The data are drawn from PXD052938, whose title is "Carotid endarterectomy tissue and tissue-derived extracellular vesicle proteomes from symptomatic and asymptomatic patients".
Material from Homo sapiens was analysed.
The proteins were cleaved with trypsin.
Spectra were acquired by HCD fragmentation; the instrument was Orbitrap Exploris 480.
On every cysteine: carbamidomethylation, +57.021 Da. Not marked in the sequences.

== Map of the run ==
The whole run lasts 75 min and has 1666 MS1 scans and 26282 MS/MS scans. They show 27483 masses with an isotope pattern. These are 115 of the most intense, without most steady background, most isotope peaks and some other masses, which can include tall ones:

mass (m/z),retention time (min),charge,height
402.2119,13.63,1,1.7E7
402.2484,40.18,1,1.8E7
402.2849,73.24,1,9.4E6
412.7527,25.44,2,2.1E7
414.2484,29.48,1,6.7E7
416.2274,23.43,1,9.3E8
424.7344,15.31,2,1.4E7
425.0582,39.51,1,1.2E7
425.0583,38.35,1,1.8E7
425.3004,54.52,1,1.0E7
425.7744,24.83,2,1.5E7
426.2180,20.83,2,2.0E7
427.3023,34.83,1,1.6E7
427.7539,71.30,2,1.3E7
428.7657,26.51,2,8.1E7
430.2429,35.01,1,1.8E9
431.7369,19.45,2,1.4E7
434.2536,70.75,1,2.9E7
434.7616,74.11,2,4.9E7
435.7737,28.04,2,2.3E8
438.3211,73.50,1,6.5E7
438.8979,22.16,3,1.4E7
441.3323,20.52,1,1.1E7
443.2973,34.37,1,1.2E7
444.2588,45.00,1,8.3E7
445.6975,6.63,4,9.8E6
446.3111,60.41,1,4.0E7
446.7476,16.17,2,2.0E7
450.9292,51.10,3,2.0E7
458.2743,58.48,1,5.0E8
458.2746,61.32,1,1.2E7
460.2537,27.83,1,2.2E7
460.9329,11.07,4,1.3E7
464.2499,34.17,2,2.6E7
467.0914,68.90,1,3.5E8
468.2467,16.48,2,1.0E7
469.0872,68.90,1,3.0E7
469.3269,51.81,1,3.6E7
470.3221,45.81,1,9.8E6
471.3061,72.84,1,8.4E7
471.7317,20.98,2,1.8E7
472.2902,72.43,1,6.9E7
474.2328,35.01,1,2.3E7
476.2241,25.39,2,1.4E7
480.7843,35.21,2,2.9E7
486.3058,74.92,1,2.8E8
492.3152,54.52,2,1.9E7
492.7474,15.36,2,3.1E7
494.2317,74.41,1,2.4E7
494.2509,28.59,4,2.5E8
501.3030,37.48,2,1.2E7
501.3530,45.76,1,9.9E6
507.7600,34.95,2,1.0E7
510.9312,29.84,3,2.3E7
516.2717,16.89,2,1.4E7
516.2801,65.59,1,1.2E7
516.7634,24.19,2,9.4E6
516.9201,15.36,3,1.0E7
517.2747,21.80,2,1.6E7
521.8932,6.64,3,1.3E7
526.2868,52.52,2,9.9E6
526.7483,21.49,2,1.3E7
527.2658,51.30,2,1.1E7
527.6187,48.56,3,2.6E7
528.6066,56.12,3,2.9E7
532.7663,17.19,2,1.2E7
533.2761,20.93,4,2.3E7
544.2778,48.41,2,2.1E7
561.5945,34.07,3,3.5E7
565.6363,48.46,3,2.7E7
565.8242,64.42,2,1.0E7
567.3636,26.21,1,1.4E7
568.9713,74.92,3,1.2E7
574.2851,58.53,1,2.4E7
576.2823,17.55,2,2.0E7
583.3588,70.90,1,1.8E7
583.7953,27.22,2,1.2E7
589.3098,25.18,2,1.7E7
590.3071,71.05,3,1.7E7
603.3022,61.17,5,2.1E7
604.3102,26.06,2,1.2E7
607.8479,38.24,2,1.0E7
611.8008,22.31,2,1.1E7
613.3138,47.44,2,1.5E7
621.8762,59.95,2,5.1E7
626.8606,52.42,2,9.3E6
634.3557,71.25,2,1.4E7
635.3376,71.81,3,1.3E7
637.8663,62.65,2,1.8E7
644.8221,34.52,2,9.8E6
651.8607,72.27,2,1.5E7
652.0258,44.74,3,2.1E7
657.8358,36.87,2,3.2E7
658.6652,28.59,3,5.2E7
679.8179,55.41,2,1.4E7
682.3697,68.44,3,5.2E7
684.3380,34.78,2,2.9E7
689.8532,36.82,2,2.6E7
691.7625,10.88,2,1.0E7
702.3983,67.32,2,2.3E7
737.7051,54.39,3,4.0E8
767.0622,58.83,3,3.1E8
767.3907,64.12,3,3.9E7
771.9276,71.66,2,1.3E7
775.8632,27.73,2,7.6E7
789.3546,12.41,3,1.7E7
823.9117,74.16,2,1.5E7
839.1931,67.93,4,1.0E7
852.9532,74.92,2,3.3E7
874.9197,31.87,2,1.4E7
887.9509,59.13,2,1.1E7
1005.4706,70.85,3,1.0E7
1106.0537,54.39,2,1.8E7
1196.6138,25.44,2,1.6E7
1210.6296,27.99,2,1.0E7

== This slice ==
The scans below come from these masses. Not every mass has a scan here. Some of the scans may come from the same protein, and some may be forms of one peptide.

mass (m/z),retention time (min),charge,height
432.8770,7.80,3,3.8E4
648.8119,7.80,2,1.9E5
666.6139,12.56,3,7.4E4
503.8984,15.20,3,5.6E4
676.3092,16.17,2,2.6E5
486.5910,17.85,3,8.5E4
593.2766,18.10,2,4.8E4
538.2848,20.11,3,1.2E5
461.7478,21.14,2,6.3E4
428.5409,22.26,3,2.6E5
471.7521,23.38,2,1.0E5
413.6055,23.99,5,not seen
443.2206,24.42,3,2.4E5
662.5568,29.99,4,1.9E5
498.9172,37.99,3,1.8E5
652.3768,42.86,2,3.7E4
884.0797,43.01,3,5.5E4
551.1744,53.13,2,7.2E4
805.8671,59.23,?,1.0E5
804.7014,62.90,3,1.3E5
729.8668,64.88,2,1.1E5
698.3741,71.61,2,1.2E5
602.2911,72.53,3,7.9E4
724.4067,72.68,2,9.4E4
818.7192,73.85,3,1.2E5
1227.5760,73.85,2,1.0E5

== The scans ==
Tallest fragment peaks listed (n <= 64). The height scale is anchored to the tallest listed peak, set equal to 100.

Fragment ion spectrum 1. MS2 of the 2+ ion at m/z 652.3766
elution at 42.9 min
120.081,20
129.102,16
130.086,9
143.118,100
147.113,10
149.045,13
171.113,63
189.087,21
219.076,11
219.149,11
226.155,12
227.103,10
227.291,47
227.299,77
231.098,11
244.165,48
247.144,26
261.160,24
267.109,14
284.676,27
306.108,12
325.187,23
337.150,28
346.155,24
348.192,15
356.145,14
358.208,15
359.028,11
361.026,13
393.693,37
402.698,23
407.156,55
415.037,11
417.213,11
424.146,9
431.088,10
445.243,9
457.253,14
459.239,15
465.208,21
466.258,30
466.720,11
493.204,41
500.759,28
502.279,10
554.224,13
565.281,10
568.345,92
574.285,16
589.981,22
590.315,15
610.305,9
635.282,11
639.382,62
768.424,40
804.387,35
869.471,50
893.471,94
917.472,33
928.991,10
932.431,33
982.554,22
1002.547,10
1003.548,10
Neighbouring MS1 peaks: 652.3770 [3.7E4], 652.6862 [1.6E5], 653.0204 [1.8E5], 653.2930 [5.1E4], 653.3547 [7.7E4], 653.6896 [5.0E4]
Proposed sequence: none found

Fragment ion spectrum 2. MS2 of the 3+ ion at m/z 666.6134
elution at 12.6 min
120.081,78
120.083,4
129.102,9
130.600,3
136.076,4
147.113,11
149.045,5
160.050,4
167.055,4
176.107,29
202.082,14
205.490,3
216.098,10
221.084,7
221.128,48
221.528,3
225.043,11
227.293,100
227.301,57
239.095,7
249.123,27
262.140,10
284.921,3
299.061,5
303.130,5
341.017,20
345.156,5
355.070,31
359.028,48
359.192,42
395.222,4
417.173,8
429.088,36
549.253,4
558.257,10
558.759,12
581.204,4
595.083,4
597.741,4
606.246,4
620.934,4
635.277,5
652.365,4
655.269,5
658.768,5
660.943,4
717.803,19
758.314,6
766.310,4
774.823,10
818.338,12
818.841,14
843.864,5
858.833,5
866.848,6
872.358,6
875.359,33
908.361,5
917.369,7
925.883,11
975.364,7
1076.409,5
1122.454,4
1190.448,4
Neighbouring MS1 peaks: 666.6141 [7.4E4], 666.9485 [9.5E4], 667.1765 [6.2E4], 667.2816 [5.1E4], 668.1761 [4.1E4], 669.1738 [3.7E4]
Proposed sequence: FTNSNTPNSYNHM[Oxidation]DPDK [0.99]
Fragment matches:
120.081,78 imm F
120.083,4 n/a
129.102,9 y1-H2O
130.600,3 n/a
136.076,4 imm Y
147.113,11 y1
149.045,5 n/a
160.050,4 n/a
167.055,4 n/a
176.107,29 n/a
202.082,14 n/a
205.490,3 n/a
216.098,10 n/a
221.084,7 n/a
221.128,48 a2
221.528,3 n/a
225.043,11 n/a
227.293,100 n/a
227.301,57 n/a
239.095,7 n/a
249.123,27 b2
262.140,10 y2
284.921,3 n/a
299.061,5 n/a
303.130,5 internal TNS
341.017,20 n/a
345.156,5 b3-H2O
355.070,31 n/a
359.028,48 n/a
359.192,42 y3
395.222,4 n/a
417.173,8 internal TNSN
429.088,36 n/a
549.253,4 n/a
558.257,10 n/a
558.759,12 n/a
581.204,4 n/a
595.083,4 n/a
597.741,4 n/a
606.246,4 n/a
620.934,4 n/a
635.277,5 n/a
652.365,4 n/a
655.269,5 n/a
658.768,5 y11-NH3++
660.943,4 precursor-NH3+++
717.803,19 y12++
758.314,6 y6
766.310,4 y13-NH3++
774.823,10 y13++
818.338,12 y14++
818.841,14 y14++ isotope
843.864,5 n/a
858.833,5 n/a
866.848,6 y15-NH3++
872.358,6 y7
875.359,33 y15++
908.361,5 n/a
917.369,7 n/a
925.883,11 y16++
975.364,7 n/a
1076.409,5 n/a
1122.454,4 y9
1190.448,4 n/a

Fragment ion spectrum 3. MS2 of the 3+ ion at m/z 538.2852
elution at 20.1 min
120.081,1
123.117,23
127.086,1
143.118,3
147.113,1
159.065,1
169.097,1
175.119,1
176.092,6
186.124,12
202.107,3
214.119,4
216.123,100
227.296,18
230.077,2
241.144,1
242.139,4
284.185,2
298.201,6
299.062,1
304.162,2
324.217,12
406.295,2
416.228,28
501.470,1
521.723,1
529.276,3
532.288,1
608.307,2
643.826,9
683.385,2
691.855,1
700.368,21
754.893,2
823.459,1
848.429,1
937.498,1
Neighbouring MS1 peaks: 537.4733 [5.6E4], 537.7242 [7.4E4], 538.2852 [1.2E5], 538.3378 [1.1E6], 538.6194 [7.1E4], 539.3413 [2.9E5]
Proposed sequence: NVIALRDQQAAEER [0.90]
Fragment matches:
120.081,1 n/a
123.117,23 n/a
127.086,1 n/a
143.118,3 n/a
147.113,1 n/a
159.065,1 n/a
169.097,1 n/a
175.119,1 y1
176.092,6 n/a
186.124,12 a2
202.107,3 n/a
214.119,4 b2
216.123,100 n/a
227.296,18 n/a
230.077,2 n/a
241.144,1 n/a
242.139,4 n/a
284.185,2 n/a
298.201,6 n/a
299.062,1 n/a
304.162,2 y2
324.217,12 n/a
406.295,2 n/a
416.228,28 n/a
501.470,1 n/a
521.723,1 n/a
529.276,3 n/a
532.288,1 n/a
608.307,2 y10++
643.826,9 y11++
683.385,2 n/a
691.855,1 y12-NH3++
700.368,21 y12++
754.893,2 n/a
823.459,1 n/a
848.429,1 n/a
937.498,1 n/a

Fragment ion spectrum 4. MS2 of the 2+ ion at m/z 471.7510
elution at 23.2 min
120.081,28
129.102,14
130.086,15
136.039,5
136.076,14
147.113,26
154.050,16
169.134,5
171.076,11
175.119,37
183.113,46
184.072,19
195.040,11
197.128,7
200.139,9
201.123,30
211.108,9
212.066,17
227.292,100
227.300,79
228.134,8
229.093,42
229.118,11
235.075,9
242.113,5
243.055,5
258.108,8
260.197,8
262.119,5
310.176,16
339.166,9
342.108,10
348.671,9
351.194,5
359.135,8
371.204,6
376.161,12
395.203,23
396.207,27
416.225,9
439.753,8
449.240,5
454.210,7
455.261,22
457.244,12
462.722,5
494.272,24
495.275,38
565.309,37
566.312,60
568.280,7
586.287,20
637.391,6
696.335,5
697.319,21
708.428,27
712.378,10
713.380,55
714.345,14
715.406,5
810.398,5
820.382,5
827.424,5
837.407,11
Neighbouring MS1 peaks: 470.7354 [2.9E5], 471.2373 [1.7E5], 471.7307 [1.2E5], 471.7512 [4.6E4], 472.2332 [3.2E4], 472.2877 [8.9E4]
Proposed sequence: SM[Oxidation]ATYILK [0.90]
Fragment matches:
120.081,28 n/a
129.102,14 y1-H2O
130.086,15 y1-NH3
136.039,5 n/a
136.076,14 imm Y
147.113,26 y1
154.050,16 n/a
169.134,5 n/a
171.076,11 b2-CH4SO
175.119,37 n/a
183.113,46 n/a
184.072,19 n/a
195.040,11 n/a
197.128,7 n/a
200.139,9 n/a
201.123,30 n/a
211.108,9 n/a
212.066,17 n/a
227.292,100 n/a
227.300,79 n/a
228.134,8 n/a
229.093,42 n/a
229.118,11 n/a
235.075,9 b2
242.113,5 b3-CH4SO
243.055,5 n/a
258.108,8 n/a
260.197,8 y2
262.119,5 n/a
310.176,16 n/a
339.166,9 n/a
342.108,10 n/a
348.671,9 n/a
351.194,5 n/a
359.135,8 n/a
371.204,6 n/a
376.161,12 n/a
395.203,23 n/a
396.207,27 n/a
416.225,9 n/a
439.753,8 precursor-CH4SO++
449.240,5 n/a
454.210,7 n/a
455.261,22 n/a
457.244,12 n/a
462.722,5 n/a
494.272,24 n/a
495.275,38 n/a
565.309,37 n/a
566.312,60 n/a
568.280,7 n/a
586.287,20 n/a
637.391,6 y5
696.335,5 n/a
697.319,21 n/a
708.428,27 y6
712.378,10 n/a
713.380,55 n/a
714.345,14 n/a
715.406,5 n/a
810.398,5 n/a
820.382,5 n/a
827.424,5 n/a
837.407,11 n/a
Probably co-isolated: NNFAVGYR (2+, m/z 470.73): y1 = 175.119, b2 = 229.093, b3 = 376.161, y3 = 395.203, y4 = 494.272, y5 = 565.309, y6 = 712.378

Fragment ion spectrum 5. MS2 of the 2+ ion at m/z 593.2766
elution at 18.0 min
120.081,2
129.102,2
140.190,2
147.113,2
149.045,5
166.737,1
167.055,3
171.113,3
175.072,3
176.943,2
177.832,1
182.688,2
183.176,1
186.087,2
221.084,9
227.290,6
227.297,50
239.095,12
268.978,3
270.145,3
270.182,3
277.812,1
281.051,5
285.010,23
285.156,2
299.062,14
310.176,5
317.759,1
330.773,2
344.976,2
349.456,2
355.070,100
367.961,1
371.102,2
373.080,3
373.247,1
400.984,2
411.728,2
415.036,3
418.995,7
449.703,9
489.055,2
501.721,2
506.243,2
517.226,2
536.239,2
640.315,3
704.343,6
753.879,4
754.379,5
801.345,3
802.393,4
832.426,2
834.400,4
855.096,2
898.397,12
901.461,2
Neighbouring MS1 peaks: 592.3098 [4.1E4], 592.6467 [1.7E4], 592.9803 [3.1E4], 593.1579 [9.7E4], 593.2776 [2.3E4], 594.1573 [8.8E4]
Proposed sequence: SSLPTQM[Oxidation]DYK [0.75]
Fragment matches:
120.081,2 n/a
129.102,2 y1-H2O
140.190,2 n/a
147.113,2 y1
149.045,5 n/a
166.737,1 n/a
167.055,3 n/a
171.113,3 n/a
175.072,3 b2
176.943,2 n/a
177.832,1 n/a
182.688,2 n/a
183.176,1 n/a
186.087,2 n/a
221.084,9 n/a
227.290,6 n/a
227.297,50 n/a
239.095,12 n/a
268.978,3 n/a
270.145,3 b3-H2O
270.182,3 n/a
277.812,1 n/a
281.051,5 n/a
285.010,23 n/a
285.156,2 n/a
299.062,14 n/a
310.176,5 y2
317.759,1 n/a
330.773,2 n/a
344.976,2 n/a
349.456,2 n/a
355.070,100 n/a
367.961,1 n/a
371.102,2 n/a
373.080,3 n/a
373.247,1 n/a
400.984,2 n/a
411.728,2 n/a
415.036,3 n/a
418.995,7 n/a
449.703,9 y7++
489.055,2 n/a
501.721,2 n/a
506.243,2 y8++
517.226,2 n/a
536.239,2 n/a
640.315,3 n/a
704.343,6 n/a
753.879,4 n/a
754.379,5 n/a
801.345,3 y6
802.393,4 n/a
832.426,2 n/a
834.400,4 y7-CH4SO
855.096,2 n/a
898.397,12 y7
901.461,2 n/a

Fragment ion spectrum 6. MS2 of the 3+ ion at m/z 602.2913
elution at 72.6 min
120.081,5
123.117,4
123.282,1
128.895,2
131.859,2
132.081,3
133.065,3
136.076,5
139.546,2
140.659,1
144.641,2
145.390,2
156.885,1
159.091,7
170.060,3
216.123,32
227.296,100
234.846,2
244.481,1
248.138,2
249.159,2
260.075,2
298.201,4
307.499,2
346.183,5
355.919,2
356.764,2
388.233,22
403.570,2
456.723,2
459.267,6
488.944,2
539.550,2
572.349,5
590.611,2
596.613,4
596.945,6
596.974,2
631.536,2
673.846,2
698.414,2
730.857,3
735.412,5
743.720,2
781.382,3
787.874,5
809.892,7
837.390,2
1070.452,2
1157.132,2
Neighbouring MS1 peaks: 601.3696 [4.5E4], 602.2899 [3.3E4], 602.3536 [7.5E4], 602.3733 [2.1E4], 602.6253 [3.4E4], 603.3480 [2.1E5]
Proposed sequence: WGTDEAQFIYILGNR and a sodium ion in place of a proton (+21.982 Da), position not fixed by the fragments [0.90]
Fragment matches:
120.081,5 imm F
123.117,4 n/a
123.282,1 n/a
128.895,2 n/a
131.859,2 n/a
132.081,3 n/a
133.065,3 n/a
136.076,5 imm Y
139.546,2 n/a
140.659,1 n/a
144.641,2 n/a
145.390,2 n/a
156.885,1 n/a
159.091,7 imm W
170.060,3 n/a
216.123,32 n/a
227.296,100 n/a
234.846,2 n/a
244.481,1 n/a
248.138,2 n/a
249.159,2 n/a
260.075,2 n/a
298.201,4 n/a
307.499,2 n/a
346.183,5 y3
355.919,2 n/a
356.764,2 n/a
388.233,22 n/a
403.570,2 n/a
456.723,2 n/a
459.267,6 y4
488.944,2 n/a
539.550,2 n/a
572.349,5 y5
590.611,2 n/a
596.613,4 precursor-NH3+++
596.945,6 precursor-NH3+++ isotope
596.974,2 n/a
631.536,2 n/a
673.846,2 n/a
698.414,2 n/a
730.857,3 y12++
735.412,5 y6
743.720,2 n/a
781.382,3 y13++
787.874,5 n/a
809.892,7 y14++
837.390,2 n/a
1070.452,2 b9
1157.132,2 n/a

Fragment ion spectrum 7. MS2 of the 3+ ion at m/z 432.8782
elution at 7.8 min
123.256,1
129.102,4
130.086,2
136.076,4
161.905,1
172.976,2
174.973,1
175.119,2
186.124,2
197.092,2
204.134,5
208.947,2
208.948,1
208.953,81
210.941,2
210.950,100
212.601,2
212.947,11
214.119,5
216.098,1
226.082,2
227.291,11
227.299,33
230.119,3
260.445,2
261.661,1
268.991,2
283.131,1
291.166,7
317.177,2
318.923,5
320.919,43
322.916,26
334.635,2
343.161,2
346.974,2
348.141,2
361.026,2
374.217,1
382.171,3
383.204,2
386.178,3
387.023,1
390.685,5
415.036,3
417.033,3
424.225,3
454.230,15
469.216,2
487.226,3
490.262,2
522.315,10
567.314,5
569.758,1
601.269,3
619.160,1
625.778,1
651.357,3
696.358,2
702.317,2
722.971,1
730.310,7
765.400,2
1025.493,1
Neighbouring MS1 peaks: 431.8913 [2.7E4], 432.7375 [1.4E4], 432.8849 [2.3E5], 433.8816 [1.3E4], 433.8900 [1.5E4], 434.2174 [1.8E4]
Proposed sequence: RDNTNEIYSGK [0.90]
Fragment matches:
123.256,1 n/a
129.102,4 y1-H2O
130.086,2 y1-NH3
136.076,4 imm Y
161.905,1 n/a
172.976,2 n/a
174.973,1 n/a
175.119,2 n/a
186.124,2 y2-H2O
197.092,2 n/a
204.134,5 y2
208.947,2 n/a
208.948,1 n/a
208.953,81 n/a
210.941,2 n/a
210.950,100 n/a
212.601,2 n/a
212.947,11 n/a
214.119,5 n/a
216.098,1 n/a
226.082,2 n/a
227.291,11 n/a
227.299,33 n/a
230.119,3 n/a
260.445,2 n/a
261.661,1 n/a
268.991,2 n/a
283.131,1 n/a
291.166,7 y3
317.177,2 n/a
318.923,5 n/a
320.919,43 n/a
322.916,26 n/a
334.635,2 n/a
343.161,2 n/a
346.974,2 n/a
348.141,2 n/a
361.026,2 n/a
374.217,1 n/a
382.171,3 n/a
383.204,2 n/a
386.178,3 b3
387.023,1 n/a
390.685,5 n/a
415.036,3 n/a
417.033,3 n/a
424.225,3 n/a
454.230,15 y4
469.216,2 b4-H2O
487.226,3 b4
490.262,2 n/a
522.315,10 n/a
567.314,5 y5
569.758,1 n/a
601.269,3 b5
619.160,1 n/a
625.778,1 n/a
651.357,3 n/a
696.358,2 y6
702.317,2 a6
722.971,1 n/a
730.310,7 b6
765.400,2 n/a
1025.493,1 y9

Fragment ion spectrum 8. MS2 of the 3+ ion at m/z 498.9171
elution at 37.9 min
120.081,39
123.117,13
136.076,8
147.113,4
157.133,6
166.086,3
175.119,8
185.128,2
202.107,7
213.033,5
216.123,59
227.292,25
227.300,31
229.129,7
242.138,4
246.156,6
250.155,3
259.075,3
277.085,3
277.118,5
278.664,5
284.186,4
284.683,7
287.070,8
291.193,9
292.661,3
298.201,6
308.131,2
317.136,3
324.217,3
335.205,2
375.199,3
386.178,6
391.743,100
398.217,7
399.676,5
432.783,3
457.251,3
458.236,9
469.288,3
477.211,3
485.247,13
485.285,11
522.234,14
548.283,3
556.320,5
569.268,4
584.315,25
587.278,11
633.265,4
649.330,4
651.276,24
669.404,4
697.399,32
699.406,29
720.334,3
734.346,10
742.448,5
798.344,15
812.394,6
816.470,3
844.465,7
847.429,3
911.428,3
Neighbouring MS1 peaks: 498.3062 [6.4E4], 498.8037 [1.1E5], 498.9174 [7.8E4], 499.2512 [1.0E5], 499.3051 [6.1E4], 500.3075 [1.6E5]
Proposed sequence: DNRVVLFEM[Oxidation]EAR [0.99]
Fragment matches:
120.081,39 imm F
123.117,13 n/a
136.076,8 n/a
147.113,4 n/a
157.133,6 n/a
166.086,3 n/a
175.119,8 y1
185.128,2 n/a
202.107,7 n/a
213.033,5 n/a
216.123,59 n/a
227.292,25 n/a
227.300,31 n/a
229.129,7 y2-NH3
242.138,4 n/a
246.156,6 y2
250.155,3 n/a
259.075,3 n/a
277.085,3 n/a
277.118,5 n/a
278.664,5 n/a
284.186,4 n/a
284.683,7 n/a
287.070,8 n/a
291.193,9 n/a
292.661,3 b5++
298.201,6 n/a
308.131,2 n/a
317.136,3 y5-H2O++
324.217,3 n/a
335.205,2 n/a
375.199,3 y3
386.178,6 b3
391.743,100 n/a
398.217,7 n/a
399.676,5 y6++
432.783,3 n/a
457.251,3 a4
458.236,9 y4-CH4SO
469.288,3 internal NRVV
477.211,3 n/a
485.247,13 b4
485.285,11 n/a
522.234,14 y4
548.283,3 n/a
556.320,5 a5
569.268,4 n/a
584.315,25 b5
587.278,11 y5-CH4SO
633.265,4 y5-H2O
649.330,4 n/a
651.276,24 y5
669.404,4 a6
697.399,32 b6
699.406,29 n/a
720.334,3 n/a
734.346,10 y6-CH4SO
742.448,5 n/a
798.344,15 y6
812.394,6 n/a
816.470,3 a7
844.465,7 b7
847.429,3 y7-CH4SO
911.428,3 y7

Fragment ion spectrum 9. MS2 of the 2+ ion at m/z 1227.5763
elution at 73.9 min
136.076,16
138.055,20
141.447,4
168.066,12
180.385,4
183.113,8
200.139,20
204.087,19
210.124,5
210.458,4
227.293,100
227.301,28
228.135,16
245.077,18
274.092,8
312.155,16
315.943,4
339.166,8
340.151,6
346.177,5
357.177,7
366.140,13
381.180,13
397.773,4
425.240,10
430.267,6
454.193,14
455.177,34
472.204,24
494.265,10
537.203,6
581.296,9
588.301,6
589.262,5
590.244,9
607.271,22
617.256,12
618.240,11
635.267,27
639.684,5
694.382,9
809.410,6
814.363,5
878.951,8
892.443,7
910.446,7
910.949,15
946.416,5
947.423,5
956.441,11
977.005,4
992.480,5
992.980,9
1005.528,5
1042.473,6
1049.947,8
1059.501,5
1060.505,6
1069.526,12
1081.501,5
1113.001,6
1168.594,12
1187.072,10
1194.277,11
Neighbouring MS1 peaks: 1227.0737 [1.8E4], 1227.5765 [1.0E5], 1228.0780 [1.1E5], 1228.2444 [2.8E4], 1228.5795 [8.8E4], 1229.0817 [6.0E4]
Proposed sequence: QVEDYPVDLYYLM[Oxidation]DLSLSM[Oxidation]K [0.99]
Fragment matches:
136.076,16 imm Y
138.055,20 n/a
141.447,4 n/a
168.066,12 n/a
180.385,4 n/a
183.113,8 n/a
200.139,20 a2
204.087,19 n/a
210.124,5 b2-H2O
210.458,4 n/a
227.293,100 n/a
227.301,28 n/a
228.135,16 b2
245.077,18 n/a
274.092,8 n/a
312.155,16 internal PVD
315.943,4 n/a
339.166,8 b3-H2O
340.151,6 b3-NH3
346.177,5 n/a
357.177,7 b3
366.140,13 n/a
381.180,13 y3
397.773,4 n/a
425.240,10 internal PVDL
430.267,6 y4-CH4SO
454.193,14 b4-H2O
455.177,34 b4-NH3
472.204,24 b4
494.265,10 y4
537.203,6 n/a
581.296,9 y5
588.301,6 internal PVDLY
589.262,5 n/a
590.244,9 n/a
607.271,22 a5
617.256,12 b5-H2O
618.240,11 b5-NH3
635.267,27 b5
639.684,5 n/a
694.382,9 y6
809.410,6 y7
814.363,5 b7-NH3
878.951,8 n/a
892.443,7 y8-CH4SO
910.446,7 y15++
910.949,15 y15++ isotope
946.416,5 b8
947.423,5 b8 isotope
956.441,11 y8
977.005,4 n/a
992.480,5 n/a
992.980,9 n/a
1005.528,5 y9-CH4SO
1042.473,6 b9-NH3
1049.947,8 n/a
1059.501,5 b9
1060.505,6 b9 isotope
1069.526,12 y9
1081.501,5 n/a
1113.001,6 n/a
1168.594,12 y10-CH4SO
1187.072,10 n/a
1194.277,11 n/a

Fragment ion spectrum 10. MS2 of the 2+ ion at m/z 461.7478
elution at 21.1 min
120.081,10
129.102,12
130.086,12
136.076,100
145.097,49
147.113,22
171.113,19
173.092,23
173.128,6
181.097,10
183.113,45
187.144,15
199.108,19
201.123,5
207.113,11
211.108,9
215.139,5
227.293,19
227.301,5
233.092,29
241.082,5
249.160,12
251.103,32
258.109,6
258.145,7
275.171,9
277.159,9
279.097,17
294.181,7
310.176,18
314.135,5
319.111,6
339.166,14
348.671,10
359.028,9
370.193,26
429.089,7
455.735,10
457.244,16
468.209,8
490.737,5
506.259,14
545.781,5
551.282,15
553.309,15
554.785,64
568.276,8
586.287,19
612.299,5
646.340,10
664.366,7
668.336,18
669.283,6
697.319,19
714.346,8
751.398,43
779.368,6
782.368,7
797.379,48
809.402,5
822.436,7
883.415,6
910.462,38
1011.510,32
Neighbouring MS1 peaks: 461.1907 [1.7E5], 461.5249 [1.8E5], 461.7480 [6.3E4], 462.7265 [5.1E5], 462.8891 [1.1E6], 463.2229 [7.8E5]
Proposed sequence: YIEELQK [0.25]; or LYEAGELK [0.20]
More than one sequence is compatible with the scan.
Fragment matches (first sequence):
120.081,10 n/a
129.102,12 y1-H2O
130.086,12 y1-NH3
136.076,100 imm Y
145.097,49 n/a
147.113,22 y1
171.113,19 n/a
173.092,23 n/a
173.128,6 n/a
181.097,10 n/a
183.113,45 n/a
187.144,15 n/a
199.108,19 n/a
201.123,5 n/a
207.113,11 n/a
211.108,9 n/a
215.139,5 n/a
227.293,19 n/a
227.301,5 n/a
233.092,29 n/a
241.082,5 n/a
249.160,12 a2
251.103,32 n/a
258.109,6 n/a
258.145,7 y2-NH3
275.171,9 y2
277.159,9 b2
279.097,17 n/a
294.181,7 n/a
310.176,18 n/a
314.135,5 n/a
319.111,6 n/a
339.166,14 n/a
348.671,10 n/a
359.028,9 n/a
370.193,26 n/a
429.089,7 n/a
455.735,10 n/a
457.244,16 n/a
468.209,8 n/a
490.737,5 n/a
506.259,14 n/a
545.781,5 n/a
551.282,15 n/a
553.309,15 n/a
554.785,64 n/a
568.276,8 n/a
586.287,19 n/a
612.299,5 n/a
646.340,10 y5
664.366,7 n/a
668.336,18 n/a
669.283,6 n/a
697.319,19 n/a
714.346,8 n/a
751.398,43 n/a
779.368,6 n/a
782.368,7 n/a
797.379,48 n/a
809.402,5 n/a
822.436,7 n/a
883.415,6 n/a
910.462,38 n/a
1011.510,32 n/a

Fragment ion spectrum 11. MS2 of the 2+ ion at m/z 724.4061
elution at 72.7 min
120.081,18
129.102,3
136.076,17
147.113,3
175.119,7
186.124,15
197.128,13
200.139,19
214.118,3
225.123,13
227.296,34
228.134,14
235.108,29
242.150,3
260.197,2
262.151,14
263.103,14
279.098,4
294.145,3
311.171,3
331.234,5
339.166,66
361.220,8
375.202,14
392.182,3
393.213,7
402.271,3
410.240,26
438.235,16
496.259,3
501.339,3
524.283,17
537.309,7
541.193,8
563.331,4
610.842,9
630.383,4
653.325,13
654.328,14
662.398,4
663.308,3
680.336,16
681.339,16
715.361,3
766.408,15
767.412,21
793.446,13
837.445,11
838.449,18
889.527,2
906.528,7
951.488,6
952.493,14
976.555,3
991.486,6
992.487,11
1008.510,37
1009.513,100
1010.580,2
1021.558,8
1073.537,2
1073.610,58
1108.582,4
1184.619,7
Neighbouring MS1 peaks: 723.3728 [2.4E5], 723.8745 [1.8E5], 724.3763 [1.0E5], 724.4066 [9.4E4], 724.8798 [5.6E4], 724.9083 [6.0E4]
Proposed sequence: NLFPSNLVVAAFR [0.99]
Fragment matches:
120.081,18 imm F
129.102,3 n/a
136.076,17 n/a
147.113,3 n/a
175.119,7 y1
186.124,15 n/a
197.128,13 n/a
200.139,19 a2
214.118,3 n/a
225.123,13 n/a
227.296,34 n/a
228.134,14 b2
235.108,29 n/a
242.150,3 n/a
260.197,2 n/a
262.151,14 n/a
263.103,14 n/a
279.098,4 n/a
294.145,3 n/a
311.171,3 n/a
331.234,5 n/a
339.166,66 n/a
361.220,8 n/a
375.202,14 b3
392.182,3 n/a
393.213,7 n/a
402.271,3 n/a
410.240,26 n/a
438.235,16 n/a
496.259,3 n/a
501.339,3 n/a
524.283,17 n/a
537.309,7 y10++
541.193,8 n/a
563.331,4 y5
610.842,9 y11++
630.383,4 n/a
653.325,13 n/a
654.328,14 n/a
662.398,4 y6
663.308,3 n/a
680.336,16 n/a
681.339,16 n/a
715.361,3 n/a
766.408,15 n/a
767.412,21 n/a
793.446,13 n/a
837.445,11 n/a
838.449,18 n/a
889.527,2 y8
906.528,7 n/a
951.488,6 n/a
952.493,14 n/a
976.555,3 y9
991.486,6 n/a
992.487,11 n/a
1008.510,37 n/a
1009.513,100 n/a
1010.580,2 n/a
1021.558,8 n/a
1073.537,2 n/a
1073.610,58 y10
1108.582,4 n/a
1184.619,7 n/a

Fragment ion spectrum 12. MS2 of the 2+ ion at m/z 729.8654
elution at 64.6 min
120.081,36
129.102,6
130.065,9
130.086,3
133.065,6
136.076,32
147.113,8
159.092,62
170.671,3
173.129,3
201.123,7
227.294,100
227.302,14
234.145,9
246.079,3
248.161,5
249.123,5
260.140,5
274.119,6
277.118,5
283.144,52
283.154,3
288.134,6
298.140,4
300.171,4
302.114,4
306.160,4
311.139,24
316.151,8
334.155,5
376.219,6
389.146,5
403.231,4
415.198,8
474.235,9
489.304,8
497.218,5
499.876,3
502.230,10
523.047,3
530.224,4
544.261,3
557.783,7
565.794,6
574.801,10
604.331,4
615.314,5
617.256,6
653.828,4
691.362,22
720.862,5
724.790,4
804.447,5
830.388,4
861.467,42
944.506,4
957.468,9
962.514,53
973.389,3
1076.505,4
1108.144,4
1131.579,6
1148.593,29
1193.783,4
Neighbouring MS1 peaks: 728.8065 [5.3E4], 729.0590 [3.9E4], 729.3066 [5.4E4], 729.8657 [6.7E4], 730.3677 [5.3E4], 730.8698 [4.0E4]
Proposed sequence: YFWTGLSDIQTK [0.99]
Fragment matches:
120.081,36 imm F
129.102,6 y1-H2O
130.065,9 n/a
130.086,3 y1-NH3
133.065,6 n/a
136.076,32 imm Y
147.113,8 y1
159.092,62 imm W
170.671,3 n/a
173.129,3 internal LS-CO
201.123,7 internal LS
227.294,100 n/a
227.302,14 n/a
234.145,9 n/a
246.079,3 n/a
248.161,5 y2
249.123,5 n/a
260.140,5 internal WT-CO
274.119,6 n/a
277.118,5 n/a
283.144,52 a2
283.154,3 n/a
288.134,6 internal WT
298.140,4 internal LSD-H2O
300.171,4 n/a
302.114,4 n/a
306.160,4 internal FW-CO
311.139,24 b2
316.151,8 internal LSD
334.155,5 internal FW
376.219,6 y3
389.146,5 n/a
403.231,4 n/a
415.198,8 n/a
474.235,9 n/a
489.304,8 y4
497.218,5 b3
499.876,3 n/a
502.230,10 n/a
523.047,3 n/a
530.224,4 n/a
544.261,3 n/a
557.783,7 n/a
565.794,6 y10-H2O++
574.801,10 y10++
604.331,4 y5
615.314,5 n/a
617.256,6 n/a
653.828,4 n/a
691.362,22 y6
720.862,5 precursor-H2O++
724.790,4 n/a
804.447,5 y7
830.388,4 n/a
861.467,42 y8
944.506,4 y9-H2O
957.468,9 n/a
962.514,53 y9
973.389,3 n/a
1076.505,4 n/a
1108.144,4 n/a
1131.579,6 n/a
1148.593,29 y10
1193.783,4 n/a

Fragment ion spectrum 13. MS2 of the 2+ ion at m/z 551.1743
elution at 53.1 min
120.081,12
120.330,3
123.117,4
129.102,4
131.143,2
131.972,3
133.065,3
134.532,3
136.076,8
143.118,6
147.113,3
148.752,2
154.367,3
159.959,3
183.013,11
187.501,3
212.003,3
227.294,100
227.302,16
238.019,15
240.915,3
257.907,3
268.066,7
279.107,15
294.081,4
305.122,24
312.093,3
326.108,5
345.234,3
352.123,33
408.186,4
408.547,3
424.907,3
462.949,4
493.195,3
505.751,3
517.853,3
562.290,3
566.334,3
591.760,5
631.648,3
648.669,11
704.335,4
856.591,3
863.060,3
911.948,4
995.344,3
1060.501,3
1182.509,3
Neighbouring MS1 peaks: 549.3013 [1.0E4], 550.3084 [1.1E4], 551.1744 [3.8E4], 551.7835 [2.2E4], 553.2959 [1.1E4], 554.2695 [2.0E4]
Proposed sequence: unknown

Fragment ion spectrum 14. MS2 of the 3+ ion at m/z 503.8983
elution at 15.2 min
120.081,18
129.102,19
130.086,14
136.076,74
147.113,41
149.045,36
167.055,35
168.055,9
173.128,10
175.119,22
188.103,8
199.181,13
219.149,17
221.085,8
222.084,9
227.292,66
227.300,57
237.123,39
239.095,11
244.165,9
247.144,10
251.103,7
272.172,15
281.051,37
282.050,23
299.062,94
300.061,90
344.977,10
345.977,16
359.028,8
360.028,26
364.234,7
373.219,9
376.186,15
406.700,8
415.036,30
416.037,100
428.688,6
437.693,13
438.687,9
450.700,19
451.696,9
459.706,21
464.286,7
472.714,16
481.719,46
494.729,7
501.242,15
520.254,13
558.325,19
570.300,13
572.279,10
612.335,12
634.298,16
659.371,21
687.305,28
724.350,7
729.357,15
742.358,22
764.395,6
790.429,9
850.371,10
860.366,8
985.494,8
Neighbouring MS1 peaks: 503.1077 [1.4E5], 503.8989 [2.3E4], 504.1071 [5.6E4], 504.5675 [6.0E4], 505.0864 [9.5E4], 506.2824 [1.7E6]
Proposed sequence: LLHSDYM[Oxidation]NM[Oxidation]TPR [0.90]
Fragment matches:
120.081,18 n/a
129.102,19 n/a
130.086,14 n/a
136.076,74 imm Y
147.113,41 n/a
149.045,36 n/a
167.055,35 n/a
168.055,9 n/a
173.128,10 n/a
175.119,22 y1
188.103,8 n/a
199.181,13 a2
219.149,17 n/a
221.085,8 n/a
222.084,9 n/a
227.292,66 n/a
227.300,57 n/a
237.123,39 n/a
239.095,11 n/a
244.165,9 n/a
247.144,10 n/a
251.103,7 n/a
272.172,15 y2
281.051,37 n/a
282.050,23 n/a
299.062,94 n/a
300.061,90 n/a
344.977,10 n/a
345.977,16 n/a
359.028,8 n/a
360.028,26 n/a
364.234,7 b3
373.219,9 y3
376.186,15 n/a
406.700,8 n/a
415.036,30 n/a
416.037,100 n/a
428.688,6 n/a
437.693,13 n/a
438.687,9 n/a
450.700,19 n/a
451.696,9 n/a
459.706,21 n/a
464.286,7 n/a
472.714,16 n/a
481.719,46 n/a
494.729,7 n/a
501.242,15 n/a
520.254,13 y4
558.325,19 n/a
570.300,13 y5-CH4SO
572.279,10 n/a
612.335,12 n/a
634.298,16 y5
659.371,21 n/a
687.305,28 n/a
724.350,7 n/a
729.357,15 b6
742.358,22 n/a
764.395,6 n/a
790.429,9 n/a
850.371,10 n/a
860.366,8 n/a
985.494,8 n/a

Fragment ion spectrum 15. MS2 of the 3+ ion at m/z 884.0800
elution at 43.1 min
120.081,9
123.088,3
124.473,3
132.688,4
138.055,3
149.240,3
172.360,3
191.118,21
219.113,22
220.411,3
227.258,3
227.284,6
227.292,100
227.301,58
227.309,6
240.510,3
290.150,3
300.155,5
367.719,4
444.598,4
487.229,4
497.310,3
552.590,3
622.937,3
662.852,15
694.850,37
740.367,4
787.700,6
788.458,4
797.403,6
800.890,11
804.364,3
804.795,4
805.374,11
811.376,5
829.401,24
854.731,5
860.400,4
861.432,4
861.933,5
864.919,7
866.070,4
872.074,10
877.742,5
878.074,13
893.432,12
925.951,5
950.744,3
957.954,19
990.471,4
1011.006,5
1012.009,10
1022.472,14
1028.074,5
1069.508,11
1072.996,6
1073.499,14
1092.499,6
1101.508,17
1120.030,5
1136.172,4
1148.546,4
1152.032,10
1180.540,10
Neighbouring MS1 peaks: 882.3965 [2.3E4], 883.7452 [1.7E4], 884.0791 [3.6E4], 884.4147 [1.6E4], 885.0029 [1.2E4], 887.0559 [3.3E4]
Proposed sequence: AFAGTGTEEGAGPDPQM[Oxidation]LSEEVRQR isolated at M+1 [0.85]; or AFAGTGTEEGAGPDP[Oxidation]QMLSEEVRQR isolated at M+1 [0.10]
Same sequence; the site is what is uncertain.
Fragment matches (first sequence):
120.081,9 imm F
123.088,3 n/a
124.473,3 n/a
132.688,4 n/a
138.055,3 n/a
149.240,3 n/a
172.360,3 n/a
191.118,21 a2
219.113,22 b2
220.411,3 n/a
227.258,3 n/a
227.284,6 n/a
227.292,100 n/a
227.301,58 n/a
227.309,6 n/a
240.510,3 n/a
290.150,3 b3
300.155,5 n/a
367.719,4 n/a
444.598,4 n/a
487.229,4 b6-H2O
497.310,3 n/a
552.590,3 n/a
622.937,3 n/a
662.852,15 y11-CH4SO++
694.850,37 y11++
740.367,4 n/a
787.700,6 n/a
788.458,4 n/a
797.403,6 y14-CH4SO++
800.890,11 y13++
804.364,3 n/a
804.795,4 n/a
805.374,11 n/a
811.376,5 n/a
829.401,24 y14++
854.731,5 n/a
860.400,4 n/a
861.432,4 y16-CH4SO++
861.933,5 y16-CH4SO++ isotope
864.919,7 y15++
866.070,4 n/a
872.074,10 n/a
877.742,5 precursor-H2O+++
878.074,13 precursor-NH3+++
893.432,12 y16++
925.951,5 y17-CH4SO++
950.744,3 n/a
957.954,19 y17++
990.471,4 y18-CH4SO++
1011.006,5 n/a
1012.009,10 n/a
1022.472,14 y18++
1028.074,5 n/a
1069.508,11 y20-CH4SO++
1072.996,6 y19++
1073.499,14 y19++ isotope
1092.499,6 y20-H2O++
1101.508,17 y20++
1120.030,5 y21-CH4SO++
1136.172,4 n/a
1148.546,4 y22-CH4SO++
1152.032,10 y21++
1180.540,10 y22++

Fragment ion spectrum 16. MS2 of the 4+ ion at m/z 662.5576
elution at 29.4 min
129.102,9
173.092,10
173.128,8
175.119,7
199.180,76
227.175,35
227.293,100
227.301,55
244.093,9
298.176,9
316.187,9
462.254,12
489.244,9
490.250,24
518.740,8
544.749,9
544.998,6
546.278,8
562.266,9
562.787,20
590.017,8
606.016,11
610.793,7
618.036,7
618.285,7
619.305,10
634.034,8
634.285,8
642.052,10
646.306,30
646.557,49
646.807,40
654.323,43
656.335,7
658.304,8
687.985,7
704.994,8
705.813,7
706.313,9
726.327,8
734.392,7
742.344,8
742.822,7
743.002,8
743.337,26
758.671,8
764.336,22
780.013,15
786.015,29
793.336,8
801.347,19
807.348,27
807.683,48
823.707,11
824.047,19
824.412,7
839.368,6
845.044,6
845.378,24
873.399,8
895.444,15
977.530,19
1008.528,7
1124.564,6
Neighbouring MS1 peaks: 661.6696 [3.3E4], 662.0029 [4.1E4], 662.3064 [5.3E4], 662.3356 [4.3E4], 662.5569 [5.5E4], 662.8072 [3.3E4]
Proposed sequence: unknown

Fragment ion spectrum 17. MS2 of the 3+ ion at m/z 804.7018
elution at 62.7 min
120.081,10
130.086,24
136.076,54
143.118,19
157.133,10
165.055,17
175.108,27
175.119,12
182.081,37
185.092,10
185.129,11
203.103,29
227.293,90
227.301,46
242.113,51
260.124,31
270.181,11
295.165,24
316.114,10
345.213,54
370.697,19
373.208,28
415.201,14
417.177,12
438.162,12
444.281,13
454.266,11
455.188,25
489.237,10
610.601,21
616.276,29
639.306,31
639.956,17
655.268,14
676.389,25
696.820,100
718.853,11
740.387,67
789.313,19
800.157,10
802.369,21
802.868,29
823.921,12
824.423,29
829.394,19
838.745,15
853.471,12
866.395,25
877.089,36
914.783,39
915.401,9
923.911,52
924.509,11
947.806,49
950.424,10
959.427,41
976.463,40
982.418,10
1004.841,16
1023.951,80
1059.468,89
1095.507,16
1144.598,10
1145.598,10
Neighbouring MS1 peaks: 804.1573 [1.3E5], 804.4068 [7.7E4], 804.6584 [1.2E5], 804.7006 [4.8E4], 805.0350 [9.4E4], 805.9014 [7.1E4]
Proposed sequence: YRGSIHDFPGFDPNQDAEALY [0.99]
Fragment matches:
120.081,10 imm F
130.086,24 n/a
136.076,54 imm Y
143.118,19 n/a
157.133,10 n/a
165.055,17 n/a
175.108,27 n/a
175.119,12 n/a
182.081,37 y1
185.092,10 n/a
185.129,11 n/a
203.103,29 n/a
227.293,90 n/a
227.301,46 n/a
242.113,51 n/a
260.124,31 n/a
270.181,11 n/a
295.165,24 y2
316.114,10 internal DAE
345.213,54 n/a
370.697,19 n/a
373.208,28 n/a
415.201,14 b7++
417.177,12 internal DFPG
438.162,12 n/a
444.281,13 n/a
454.266,11 n/a
455.188,25 internal DPNQ
489.237,10 n/a
610.601,21 n/a
616.276,29 n/a
639.306,31 b11++
639.956,17 n/a
655.268,14 internal PNQDAE
676.389,25 n/a
696.820,100 b12++
718.853,11 n/a
740.387,67 n/a
789.313,19 n/a
800.157,10 n/a
802.369,21 b14++
802.868,29 b14++ isotope
823.921,12 n/a
824.423,29 n/a
829.394,19 b7
838.745,15 n/a
853.471,12 n/a
866.395,25 b15++
877.089,36 n/a
914.783,39 n/a
915.401,9 b16-NH3++
923.911,52 b16++
924.509,11 n/a
947.806,49 n/a
950.424,10 b17-H2O++
959.427,41 b17++
976.463,40 b8
982.418,10 n/a
1004.841,16 n/a
1023.951,80 b18++
1059.468,89 b19++
1095.507,16 n/a
1144.598,10 n/a
1145.598,10 n/a

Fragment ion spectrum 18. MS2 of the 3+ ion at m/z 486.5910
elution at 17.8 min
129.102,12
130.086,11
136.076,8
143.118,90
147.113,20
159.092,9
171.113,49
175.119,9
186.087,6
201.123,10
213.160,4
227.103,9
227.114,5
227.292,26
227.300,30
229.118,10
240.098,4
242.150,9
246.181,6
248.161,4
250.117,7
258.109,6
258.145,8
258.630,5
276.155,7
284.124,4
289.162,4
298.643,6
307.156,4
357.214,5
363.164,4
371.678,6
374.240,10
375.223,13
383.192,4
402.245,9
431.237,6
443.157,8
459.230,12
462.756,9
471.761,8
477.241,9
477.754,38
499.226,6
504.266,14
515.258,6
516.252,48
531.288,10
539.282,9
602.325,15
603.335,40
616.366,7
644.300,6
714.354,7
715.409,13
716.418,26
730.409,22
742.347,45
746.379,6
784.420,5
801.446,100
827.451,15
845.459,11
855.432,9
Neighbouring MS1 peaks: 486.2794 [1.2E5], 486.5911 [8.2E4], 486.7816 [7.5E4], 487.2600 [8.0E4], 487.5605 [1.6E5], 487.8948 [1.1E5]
Proposed sequence: SRSQGPEIVEVEK [0.99]
Fragment matches:
129.102,12 y1-H2O
130.086,11 y1-NH3
136.076,8 n/a
143.118,90 n/a
147.113,20 y1
159.092,9 n/a
171.113,49 n/a
175.119,9 n/a
186.087,6 internal QG
201.123,10 internal VE-CO
213.160,4 internal IV
227.103,9 internal PE
227.114,5 b2-NH3
227.292,26 n/a
227.300,30 n/a
229.118,10 internal VE
240.098,4 n/a
242.150,9 n/a
246.181,6 n/a
248.161,4 n/a
250.117,7 b5-NH3++
258.109,6 n/a
258.145,8 y2-H2O
258.630,5 b5++
276.155,7 y2
284.124,4 internal GPE
289.162,4 n/a
298.643,6 b6-NH3++
307.156,4 b6++
357.214,5 y3-H2O
363.164,4 b7-NH3++
371.678,6 b7++
374.240,10 n/a
375.223,13 y3
383.192,4 n/a
402.245,9 n/a
431.237,6 a4
443.157,8 n/a
459.230,12 b4
462.756,9 y8-H2O++
471.761,8 y8++
477.241,9 n/a
477.754,38 b9++
499.226,6 b5-NH3
504.266,14 y4
515.258,6 n/a
516.252,48 b5
531.288,10 n/a
539.282,9 n/a
602.325,15 n/a
603.335,40 y5
616.366,7 n/a
644.300,6 n/a
714.354,7 a7
715.409,13 n/a
716.418,26 y6
730.409,22 n/a
742.347,45 b7
746.379,6 n/a
784.420,5 n/a
801.446,100 n/a
827.451,15 y7-H2O
845.459,11 y7
855.432,9 b8

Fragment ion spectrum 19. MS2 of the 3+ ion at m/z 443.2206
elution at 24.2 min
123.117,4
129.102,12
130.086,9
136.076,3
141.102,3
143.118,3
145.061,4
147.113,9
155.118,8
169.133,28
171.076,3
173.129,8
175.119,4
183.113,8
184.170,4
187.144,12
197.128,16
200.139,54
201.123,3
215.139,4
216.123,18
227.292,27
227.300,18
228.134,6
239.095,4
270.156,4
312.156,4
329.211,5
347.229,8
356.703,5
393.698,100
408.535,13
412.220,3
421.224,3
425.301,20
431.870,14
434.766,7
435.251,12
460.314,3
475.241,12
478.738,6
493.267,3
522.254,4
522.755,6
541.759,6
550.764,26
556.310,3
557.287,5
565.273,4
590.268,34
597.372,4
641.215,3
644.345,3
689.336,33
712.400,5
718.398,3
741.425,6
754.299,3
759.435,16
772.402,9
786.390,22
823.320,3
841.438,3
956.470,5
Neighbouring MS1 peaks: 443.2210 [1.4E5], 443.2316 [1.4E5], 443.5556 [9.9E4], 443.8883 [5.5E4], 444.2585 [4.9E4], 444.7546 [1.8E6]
Proposed sequence: NIGSDEDHLSLK [0.99]
Fragment matches:
123.117,4 n/a
129.102,12 y1-H2O
130.086,9 y1-NH3
136.076,3 n/a
141.102,3 n/a
143.118,3 n/a
145.061,4 n/a
147.113,9 y1
155.118,8 n/a
169.133,28 n/a
171.076,3 n/a
173.129,8 n/a
175.119,4 n/a
183.113,8 n/a
184.170,4 n/a
187.144,12 n/a
197.128,16 n/a
200.139,54 a2
201.123,3 n/a
215.139,4 n/a
216.123,18 n/a
227.292,27 n/a
227.300,18 n/a
228.134,6 b2
239.095,4 n/a
270.156,4 n/a
312.156,4 n/a
329.211,5 n/a
347.229,8 y3
356.703,5 y6++
393.698,100 n/a
408.535,13 n/a
412.220,3 y7-H2O++
421.224,3 y7++
425.301,20 n/a
431.870,14 n/a
434.766,7 n/a
435.251,12 n/a
460.314,3 y4
475.241,12 n/a
478.738,6 y8++
493.267,3 n/a
522.254,4 y9++
522.755,6 n/a
541.759,6 y10-H2O++
550.764,26 y10++
556.310,3 n/a
557.287,5 n/a
565.273,4 n/a
590.268,34 n/a
597.372,4 y5
641.215,3 n/a
644.345,3 n/a
689.336,33 n/a
712.400,5 y6
718.398,3 n/a
741.425,6 n/a
754.299,3 n/a
759.435,16 n/a
772.402,9 n/a
786.390,22 n/a
823.320,3 n/a
841.438,3 y7
956.470,5 y8

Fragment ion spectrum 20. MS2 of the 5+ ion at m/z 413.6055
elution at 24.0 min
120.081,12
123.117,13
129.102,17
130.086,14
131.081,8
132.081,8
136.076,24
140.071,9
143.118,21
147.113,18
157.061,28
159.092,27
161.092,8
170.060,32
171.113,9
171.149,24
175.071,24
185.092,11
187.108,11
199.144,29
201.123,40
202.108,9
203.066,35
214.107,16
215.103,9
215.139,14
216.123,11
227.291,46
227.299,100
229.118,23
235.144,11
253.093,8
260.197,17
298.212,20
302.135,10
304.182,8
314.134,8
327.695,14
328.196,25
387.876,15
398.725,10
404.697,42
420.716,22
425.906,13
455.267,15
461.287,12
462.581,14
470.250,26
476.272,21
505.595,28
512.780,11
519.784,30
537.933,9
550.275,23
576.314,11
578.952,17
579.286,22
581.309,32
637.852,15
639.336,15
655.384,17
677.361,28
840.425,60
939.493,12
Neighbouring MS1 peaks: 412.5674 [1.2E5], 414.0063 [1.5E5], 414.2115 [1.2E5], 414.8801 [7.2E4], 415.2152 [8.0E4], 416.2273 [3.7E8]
Proposed sequence: VETSDEEIHDLHQRIDK [0.99]
Fragment matches:
120.081,12 n/a
123.117,13 n/a
129.102,17 y1-H2O
130.086,14 y1-NH3
131.081,8 n/a
132.081,8 n/a
136.076,24 n/a
140.071,9 n/a
143.118,21 n/a
147.113,18 y1
157.061,28 n/a
159.092,27 n/a
161.092,8 n/a
170.060,32 n/a
171.113,9 n/a
171.149,24 n/a
175.071,24 n/a
185.092,11 n/a
187.108,11 n/a
199.144,29 n/a
201.123,40 a2
202.108,9 n/a
203.066,35 n/a
214.107,16 n/a
215.103,9 n/a
215.139,14 n/a
216.123,11 n/a
227.291,46 n/a
227.299,100 n/a
229.118,23 b2
235.144,11 n/a
253.093,8 n/a
260.197,17 n/a
298.212,20 n/a
302.135,10 n/a
304.182,8 n/a
314.134,8 n/a
327.695,14 n/a
328.196,25 n/a
387.876,15 y9+++
398.725,10 y6++
404.697,42 n/a
420.716,22 n/a
425.906,13 n/a
455.267,15 y7++
461.287,12 n/a
462.581,14 n/a
470.250,26 n/a
476.272,21 n/a
505.595,28 n/a
512.780,11 y8++
519.784,30 n/a
537.933,9 n/a
550.275,23 n/a
576.314,11 n/a
578.952,17 y14+++
579.286,22 y14+++ isotope
581.309,32 y9++
637.852,15 y10++
639.336,15 n/a
655.384,17 n/a
677.361,28 n/a
840.425,60 n/a
939.493,12 n/a

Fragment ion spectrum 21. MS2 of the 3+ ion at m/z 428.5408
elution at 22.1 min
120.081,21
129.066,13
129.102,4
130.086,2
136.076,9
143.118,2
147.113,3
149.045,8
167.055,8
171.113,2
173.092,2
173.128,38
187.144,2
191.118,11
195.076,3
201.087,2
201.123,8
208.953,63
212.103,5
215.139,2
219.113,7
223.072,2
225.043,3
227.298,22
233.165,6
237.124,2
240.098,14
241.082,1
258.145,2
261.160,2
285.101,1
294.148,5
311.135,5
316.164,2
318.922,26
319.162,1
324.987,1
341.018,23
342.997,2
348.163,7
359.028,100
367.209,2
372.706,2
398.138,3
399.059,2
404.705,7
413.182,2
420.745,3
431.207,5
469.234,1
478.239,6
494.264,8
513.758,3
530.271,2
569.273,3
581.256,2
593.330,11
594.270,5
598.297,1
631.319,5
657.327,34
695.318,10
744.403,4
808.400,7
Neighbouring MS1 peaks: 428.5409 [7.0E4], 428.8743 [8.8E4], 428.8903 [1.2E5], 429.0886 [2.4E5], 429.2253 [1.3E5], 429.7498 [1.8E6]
Proposed sequence: EQAFLTYHM[Oxidation]K [0.99]
Fragment matches:
120.081,21 imm F
129.066,13 n/a
129.102,4 y1-H2O
130.086,2 y1-NH3
136.076,9 imm Y
143.118,2 n/a
147.113,3 y1
149.045,8 n/a
167.055,8 n/a
171.113,2 n/a
173.092,2 n/a
173.128,38 n/a
187.144,2 n/a
191.118,11 n/a
195.076,3 n/a
201.087,2 n/a
201.123,8 n/a
208.953,63 n/a
212.103,5 n/a
215.139,2 n/a
219.113,7 n/a
223.072,2 n/a
225.043,3 n/a
227.298,22 n/a
233.165,6 n/a
237.124,2 n/a
240.098,14 b2-H2O
241.082,1 b2-NH3
258.145,2 n/a
261.160,2 n/a
285.101,1 n/a
294.148,5 y2
311.135,5 b3-H2O
316.164,2 y5-CH4SO++
318.922,26 n/a
319.162,1 y7+++
324.987,1 n/a
341.018,23 n/a
342.997,2 n/a
348.163,7 y5++
359.028,100 n/a
367.209,2 y3-CH4SO
372.706,2 y6-CH4SO++
398.138,3 n/a
399.059,2 n/a
404.705,7 y6++
413.182,2 n/a
420.745,3 n/a
431.207,5 y3
469.234,1 y7-H2O++
478.239,6 y7++
494.264,8 n/a
513.758,3 y8++
530.271,2 y4-CH4SO
569.273,3 y9-NH3++
581.256,2 n/a
593.330,11 n/a
594.270,5 y4
598.297,1 n/a
631.319,5 y5-CH4SO
657.327,34 n/a
695.318,10 y5
744.403,4 y6-CH4SO
808.400,7 y6

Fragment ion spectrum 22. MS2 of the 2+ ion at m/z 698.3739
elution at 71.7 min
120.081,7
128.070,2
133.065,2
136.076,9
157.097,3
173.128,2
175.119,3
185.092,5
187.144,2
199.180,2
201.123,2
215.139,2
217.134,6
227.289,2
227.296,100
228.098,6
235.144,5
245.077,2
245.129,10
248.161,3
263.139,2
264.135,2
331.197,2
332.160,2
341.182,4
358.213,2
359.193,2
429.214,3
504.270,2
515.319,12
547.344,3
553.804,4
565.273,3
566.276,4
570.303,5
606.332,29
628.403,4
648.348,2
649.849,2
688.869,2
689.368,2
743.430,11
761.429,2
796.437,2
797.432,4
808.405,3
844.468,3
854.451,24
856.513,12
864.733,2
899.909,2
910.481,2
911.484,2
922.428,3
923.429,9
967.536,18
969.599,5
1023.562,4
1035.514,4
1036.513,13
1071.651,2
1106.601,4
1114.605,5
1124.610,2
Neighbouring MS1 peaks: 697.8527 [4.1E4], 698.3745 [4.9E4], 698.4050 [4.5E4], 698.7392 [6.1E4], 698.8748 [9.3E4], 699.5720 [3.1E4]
Proposed sequence: PSPFIGNLTFFR [0.99]
Fragment matches:
120.081,7 imm F
128.070,2 n/a
133.065,2 n/a
136.076,9 n/a
157.097,3 a2
173.128,2 n/a
175.119,3 y1
185.092,5 b2
187.144,2 n/a
199.180,2 n/a
201.123,2 n/a
215.139,2 n/a
217.134,6 n/a
227.289,2 n/a
227.296,100 n/a
228.098,6 n/a
235.144,5 n/a
245.077,2 n/a
245.129,10 n/a
248.161,3 n/a
263.139,2 n/a
264.135,2 b3-H2O
331.197,2 n/a
332.160,2 internal SPF
341.182,4 n/a
358.213,2 internal PFI
359.193,2 n/a
429.214,3 b4
504.270,2 n/a
515.319,12 n/a
547.344,3 n/a
553.804,4 n/a
565.273,3 n/a
566.276,4 n/a
570.303,5 y4
606.332,29 y10++
628.403,4 n/a
648.348,2 n/a
649.849,2 y11++
688.869,2 n/a
689.368,2 precursor-H2O++
743.430,11 n/a
761.429,2 n/a
796.437,2 n/a
797.432,4 y6
808.405,3 n/a
844.468,3 n/a
854.451,24 y7
856.513,12 n/a
864.733,2 n/a
899.909,2 n/a
910.481,2 n/a
911.484,2 n/a
922.428,3 n/a
923.429,9 n/a
967.536,18 y8
969.599,5 n/a
1023.562,4 n/a
1035.514,4 n/a
1036.513,13 n/a
1071.651,2 n/a
1106.601,4 n/a
1114.605,5 y9
1124.610,2 n/a

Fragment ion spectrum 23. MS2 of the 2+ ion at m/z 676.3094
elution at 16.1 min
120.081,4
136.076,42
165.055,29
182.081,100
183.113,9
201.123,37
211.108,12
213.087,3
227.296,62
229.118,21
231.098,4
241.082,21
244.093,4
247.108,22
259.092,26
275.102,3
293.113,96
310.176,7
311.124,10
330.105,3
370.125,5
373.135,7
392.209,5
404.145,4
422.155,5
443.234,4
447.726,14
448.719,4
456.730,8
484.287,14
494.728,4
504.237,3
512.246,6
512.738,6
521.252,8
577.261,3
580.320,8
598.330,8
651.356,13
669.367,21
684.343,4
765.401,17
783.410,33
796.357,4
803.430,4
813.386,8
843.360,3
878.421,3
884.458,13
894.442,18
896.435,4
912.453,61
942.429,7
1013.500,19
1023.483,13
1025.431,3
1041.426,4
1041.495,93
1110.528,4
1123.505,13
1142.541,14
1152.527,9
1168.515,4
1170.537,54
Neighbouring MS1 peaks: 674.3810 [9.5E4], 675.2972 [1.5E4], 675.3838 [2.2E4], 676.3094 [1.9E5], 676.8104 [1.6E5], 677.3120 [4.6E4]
Proposed sequence: EVVRNANEEEY [0.99]
Fragment matches:
120.081,4 n/a
136.076,42 imm Y
165.055,29 n/a
182.081,100 y1
183.113,9 n/a
201.123,37 a2
211.108,12 b2-H2O
213.087,3 n/a
227.296,62 n/a
229.118,21 b2
231.098,4 internal EE-CO
241.082,21 internal EE-H2O
244.093,4 internal NE
247.108,22 n/a
259.092,26 internal EE
275.102,3 n/a
293.113,96 y2-H2O
310.176,7 b3-H2O
311.124,10 y2
330.105,3 n/a
370.125,5 n/a
373.135,7 internal NEE
392.209,5 b7++
404.145,4 n/a
422.155,5 y3-H2O
443.234,4 n/a
447.726,14 b8-H2O++
448.719,4 n/a
456.730,8 b8++
484.287,14 b4
494.728,4 n/a
504.237,3 n/a
512.246,6 b9-H2O++
512.738,6 b9-NH3++
521.252,8 b9++
577.261,3 b10-NH3++
580.320,8 b5-H2O
598.330,8 b5
651.356,13 b6-H2O
669.367,21 b6
684.343,4 n/a
765.401,17 b7-H2O
783.410,33 b7
796.357,4 n/a
803.430,4 n/a
813.386,8 n/a
843.360,3 n/a
878.421,3 n/a
884.458,13 a8
894.442,18 b8-H2O
896.435,4 n/a
912.453,61 b8
942.429,7 n/a
1013.500,19 a9
1023.483,13 b9-H2O
1025.431,3 n/a
1041.426,4 n/a
1041.495,93 b9
1110.528,4 n/a
1123.505,13 y9
1142.541,14 a10
1152.527,9 b10-H2O
1168.515,4 n/a
1170.537,54 b10

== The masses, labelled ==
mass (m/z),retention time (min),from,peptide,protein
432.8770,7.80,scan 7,RDNTNEIYSGK,ITGB1
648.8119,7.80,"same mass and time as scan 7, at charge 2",RDNTNEIYSGK,ITGB1
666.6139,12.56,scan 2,FTNSNTPNSYNHM[Oxidation]DPDK,TOR1AIP1
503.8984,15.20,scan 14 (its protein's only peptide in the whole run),LLHSDYM[Oxidation]NM[Oxidation]TPR,CD28 (rests on one peptide)
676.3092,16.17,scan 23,EVVRNANEEEY,"CSN1S2 of Bos taurus, a contaminant"
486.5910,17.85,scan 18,SRSQGPEIVEVEK,MRC1
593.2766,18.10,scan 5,SSLPTQM[Oxidation]DYK (uncertain),"SPCS1, if the peptide is right"
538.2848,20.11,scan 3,NVIALRDQQAAEER,TBXAS1
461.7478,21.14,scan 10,YIEELQK (only a guess),-
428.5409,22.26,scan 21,EQAFLTYHM[Oxidation]K,MRC1
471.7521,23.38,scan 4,SM[Oxidation]ATYILK,TMEM63A
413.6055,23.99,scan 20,VETSDEEIHDLHQRIDK,EPHX1
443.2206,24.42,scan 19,NIGSDEDHLSLK,CD3E
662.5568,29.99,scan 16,unknown,-
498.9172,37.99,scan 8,DNRVVLFEM[Oxidation]EAR,CPNE3
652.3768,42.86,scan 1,unknown,-
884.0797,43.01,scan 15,AFAGTGTEEGAGPDPQM[Oxidation]LSEEVRQR isolated at M+1 (site uncertain),APOA5
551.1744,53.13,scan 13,unknown,-
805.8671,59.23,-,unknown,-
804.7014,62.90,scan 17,YRGSIHDFPGFDPNQDAEALY,ANXA6
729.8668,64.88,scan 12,YFWTGLSDIQTK,MRC1
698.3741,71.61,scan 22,PSPFIGNLTFFR,TBXAS1
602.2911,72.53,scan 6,"WGTDEAQFIYILGNR and a sodium ion in place of a proton (+21.982 Da), position not fixed by the fragments",ANXA6
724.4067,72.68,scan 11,NLFPSNLVVAAFR,SLC1A4
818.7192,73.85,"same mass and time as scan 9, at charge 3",QVEDYPVDLYYLM[Oxidation]DLSLSM[Oxidation]K,ITGB5
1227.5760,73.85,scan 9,QVEDYPVDLYYLM[Oxidation]DLSLSM[Oxidation]K,ITGB5

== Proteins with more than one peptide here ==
- Scans 3 and 22: 2 peptides of Thromboxane-A synthase (TBXAS1, P24557). These scans cover residues 49-60 and 261-274 of its 533 residues.
- Scans 6 and 17: 2 peptides of Annexin A6 (ANXA6, P08133). These scans cover residues 10-30 and 192-206 of its 673 residues.
- Scans 12, 18 and 21: 3 peptides of Macrophage mannose receptor 1 (MRC1, P22897). These scans cover residues 490-502, 562-573 and 992-1001 of its 1456 residues.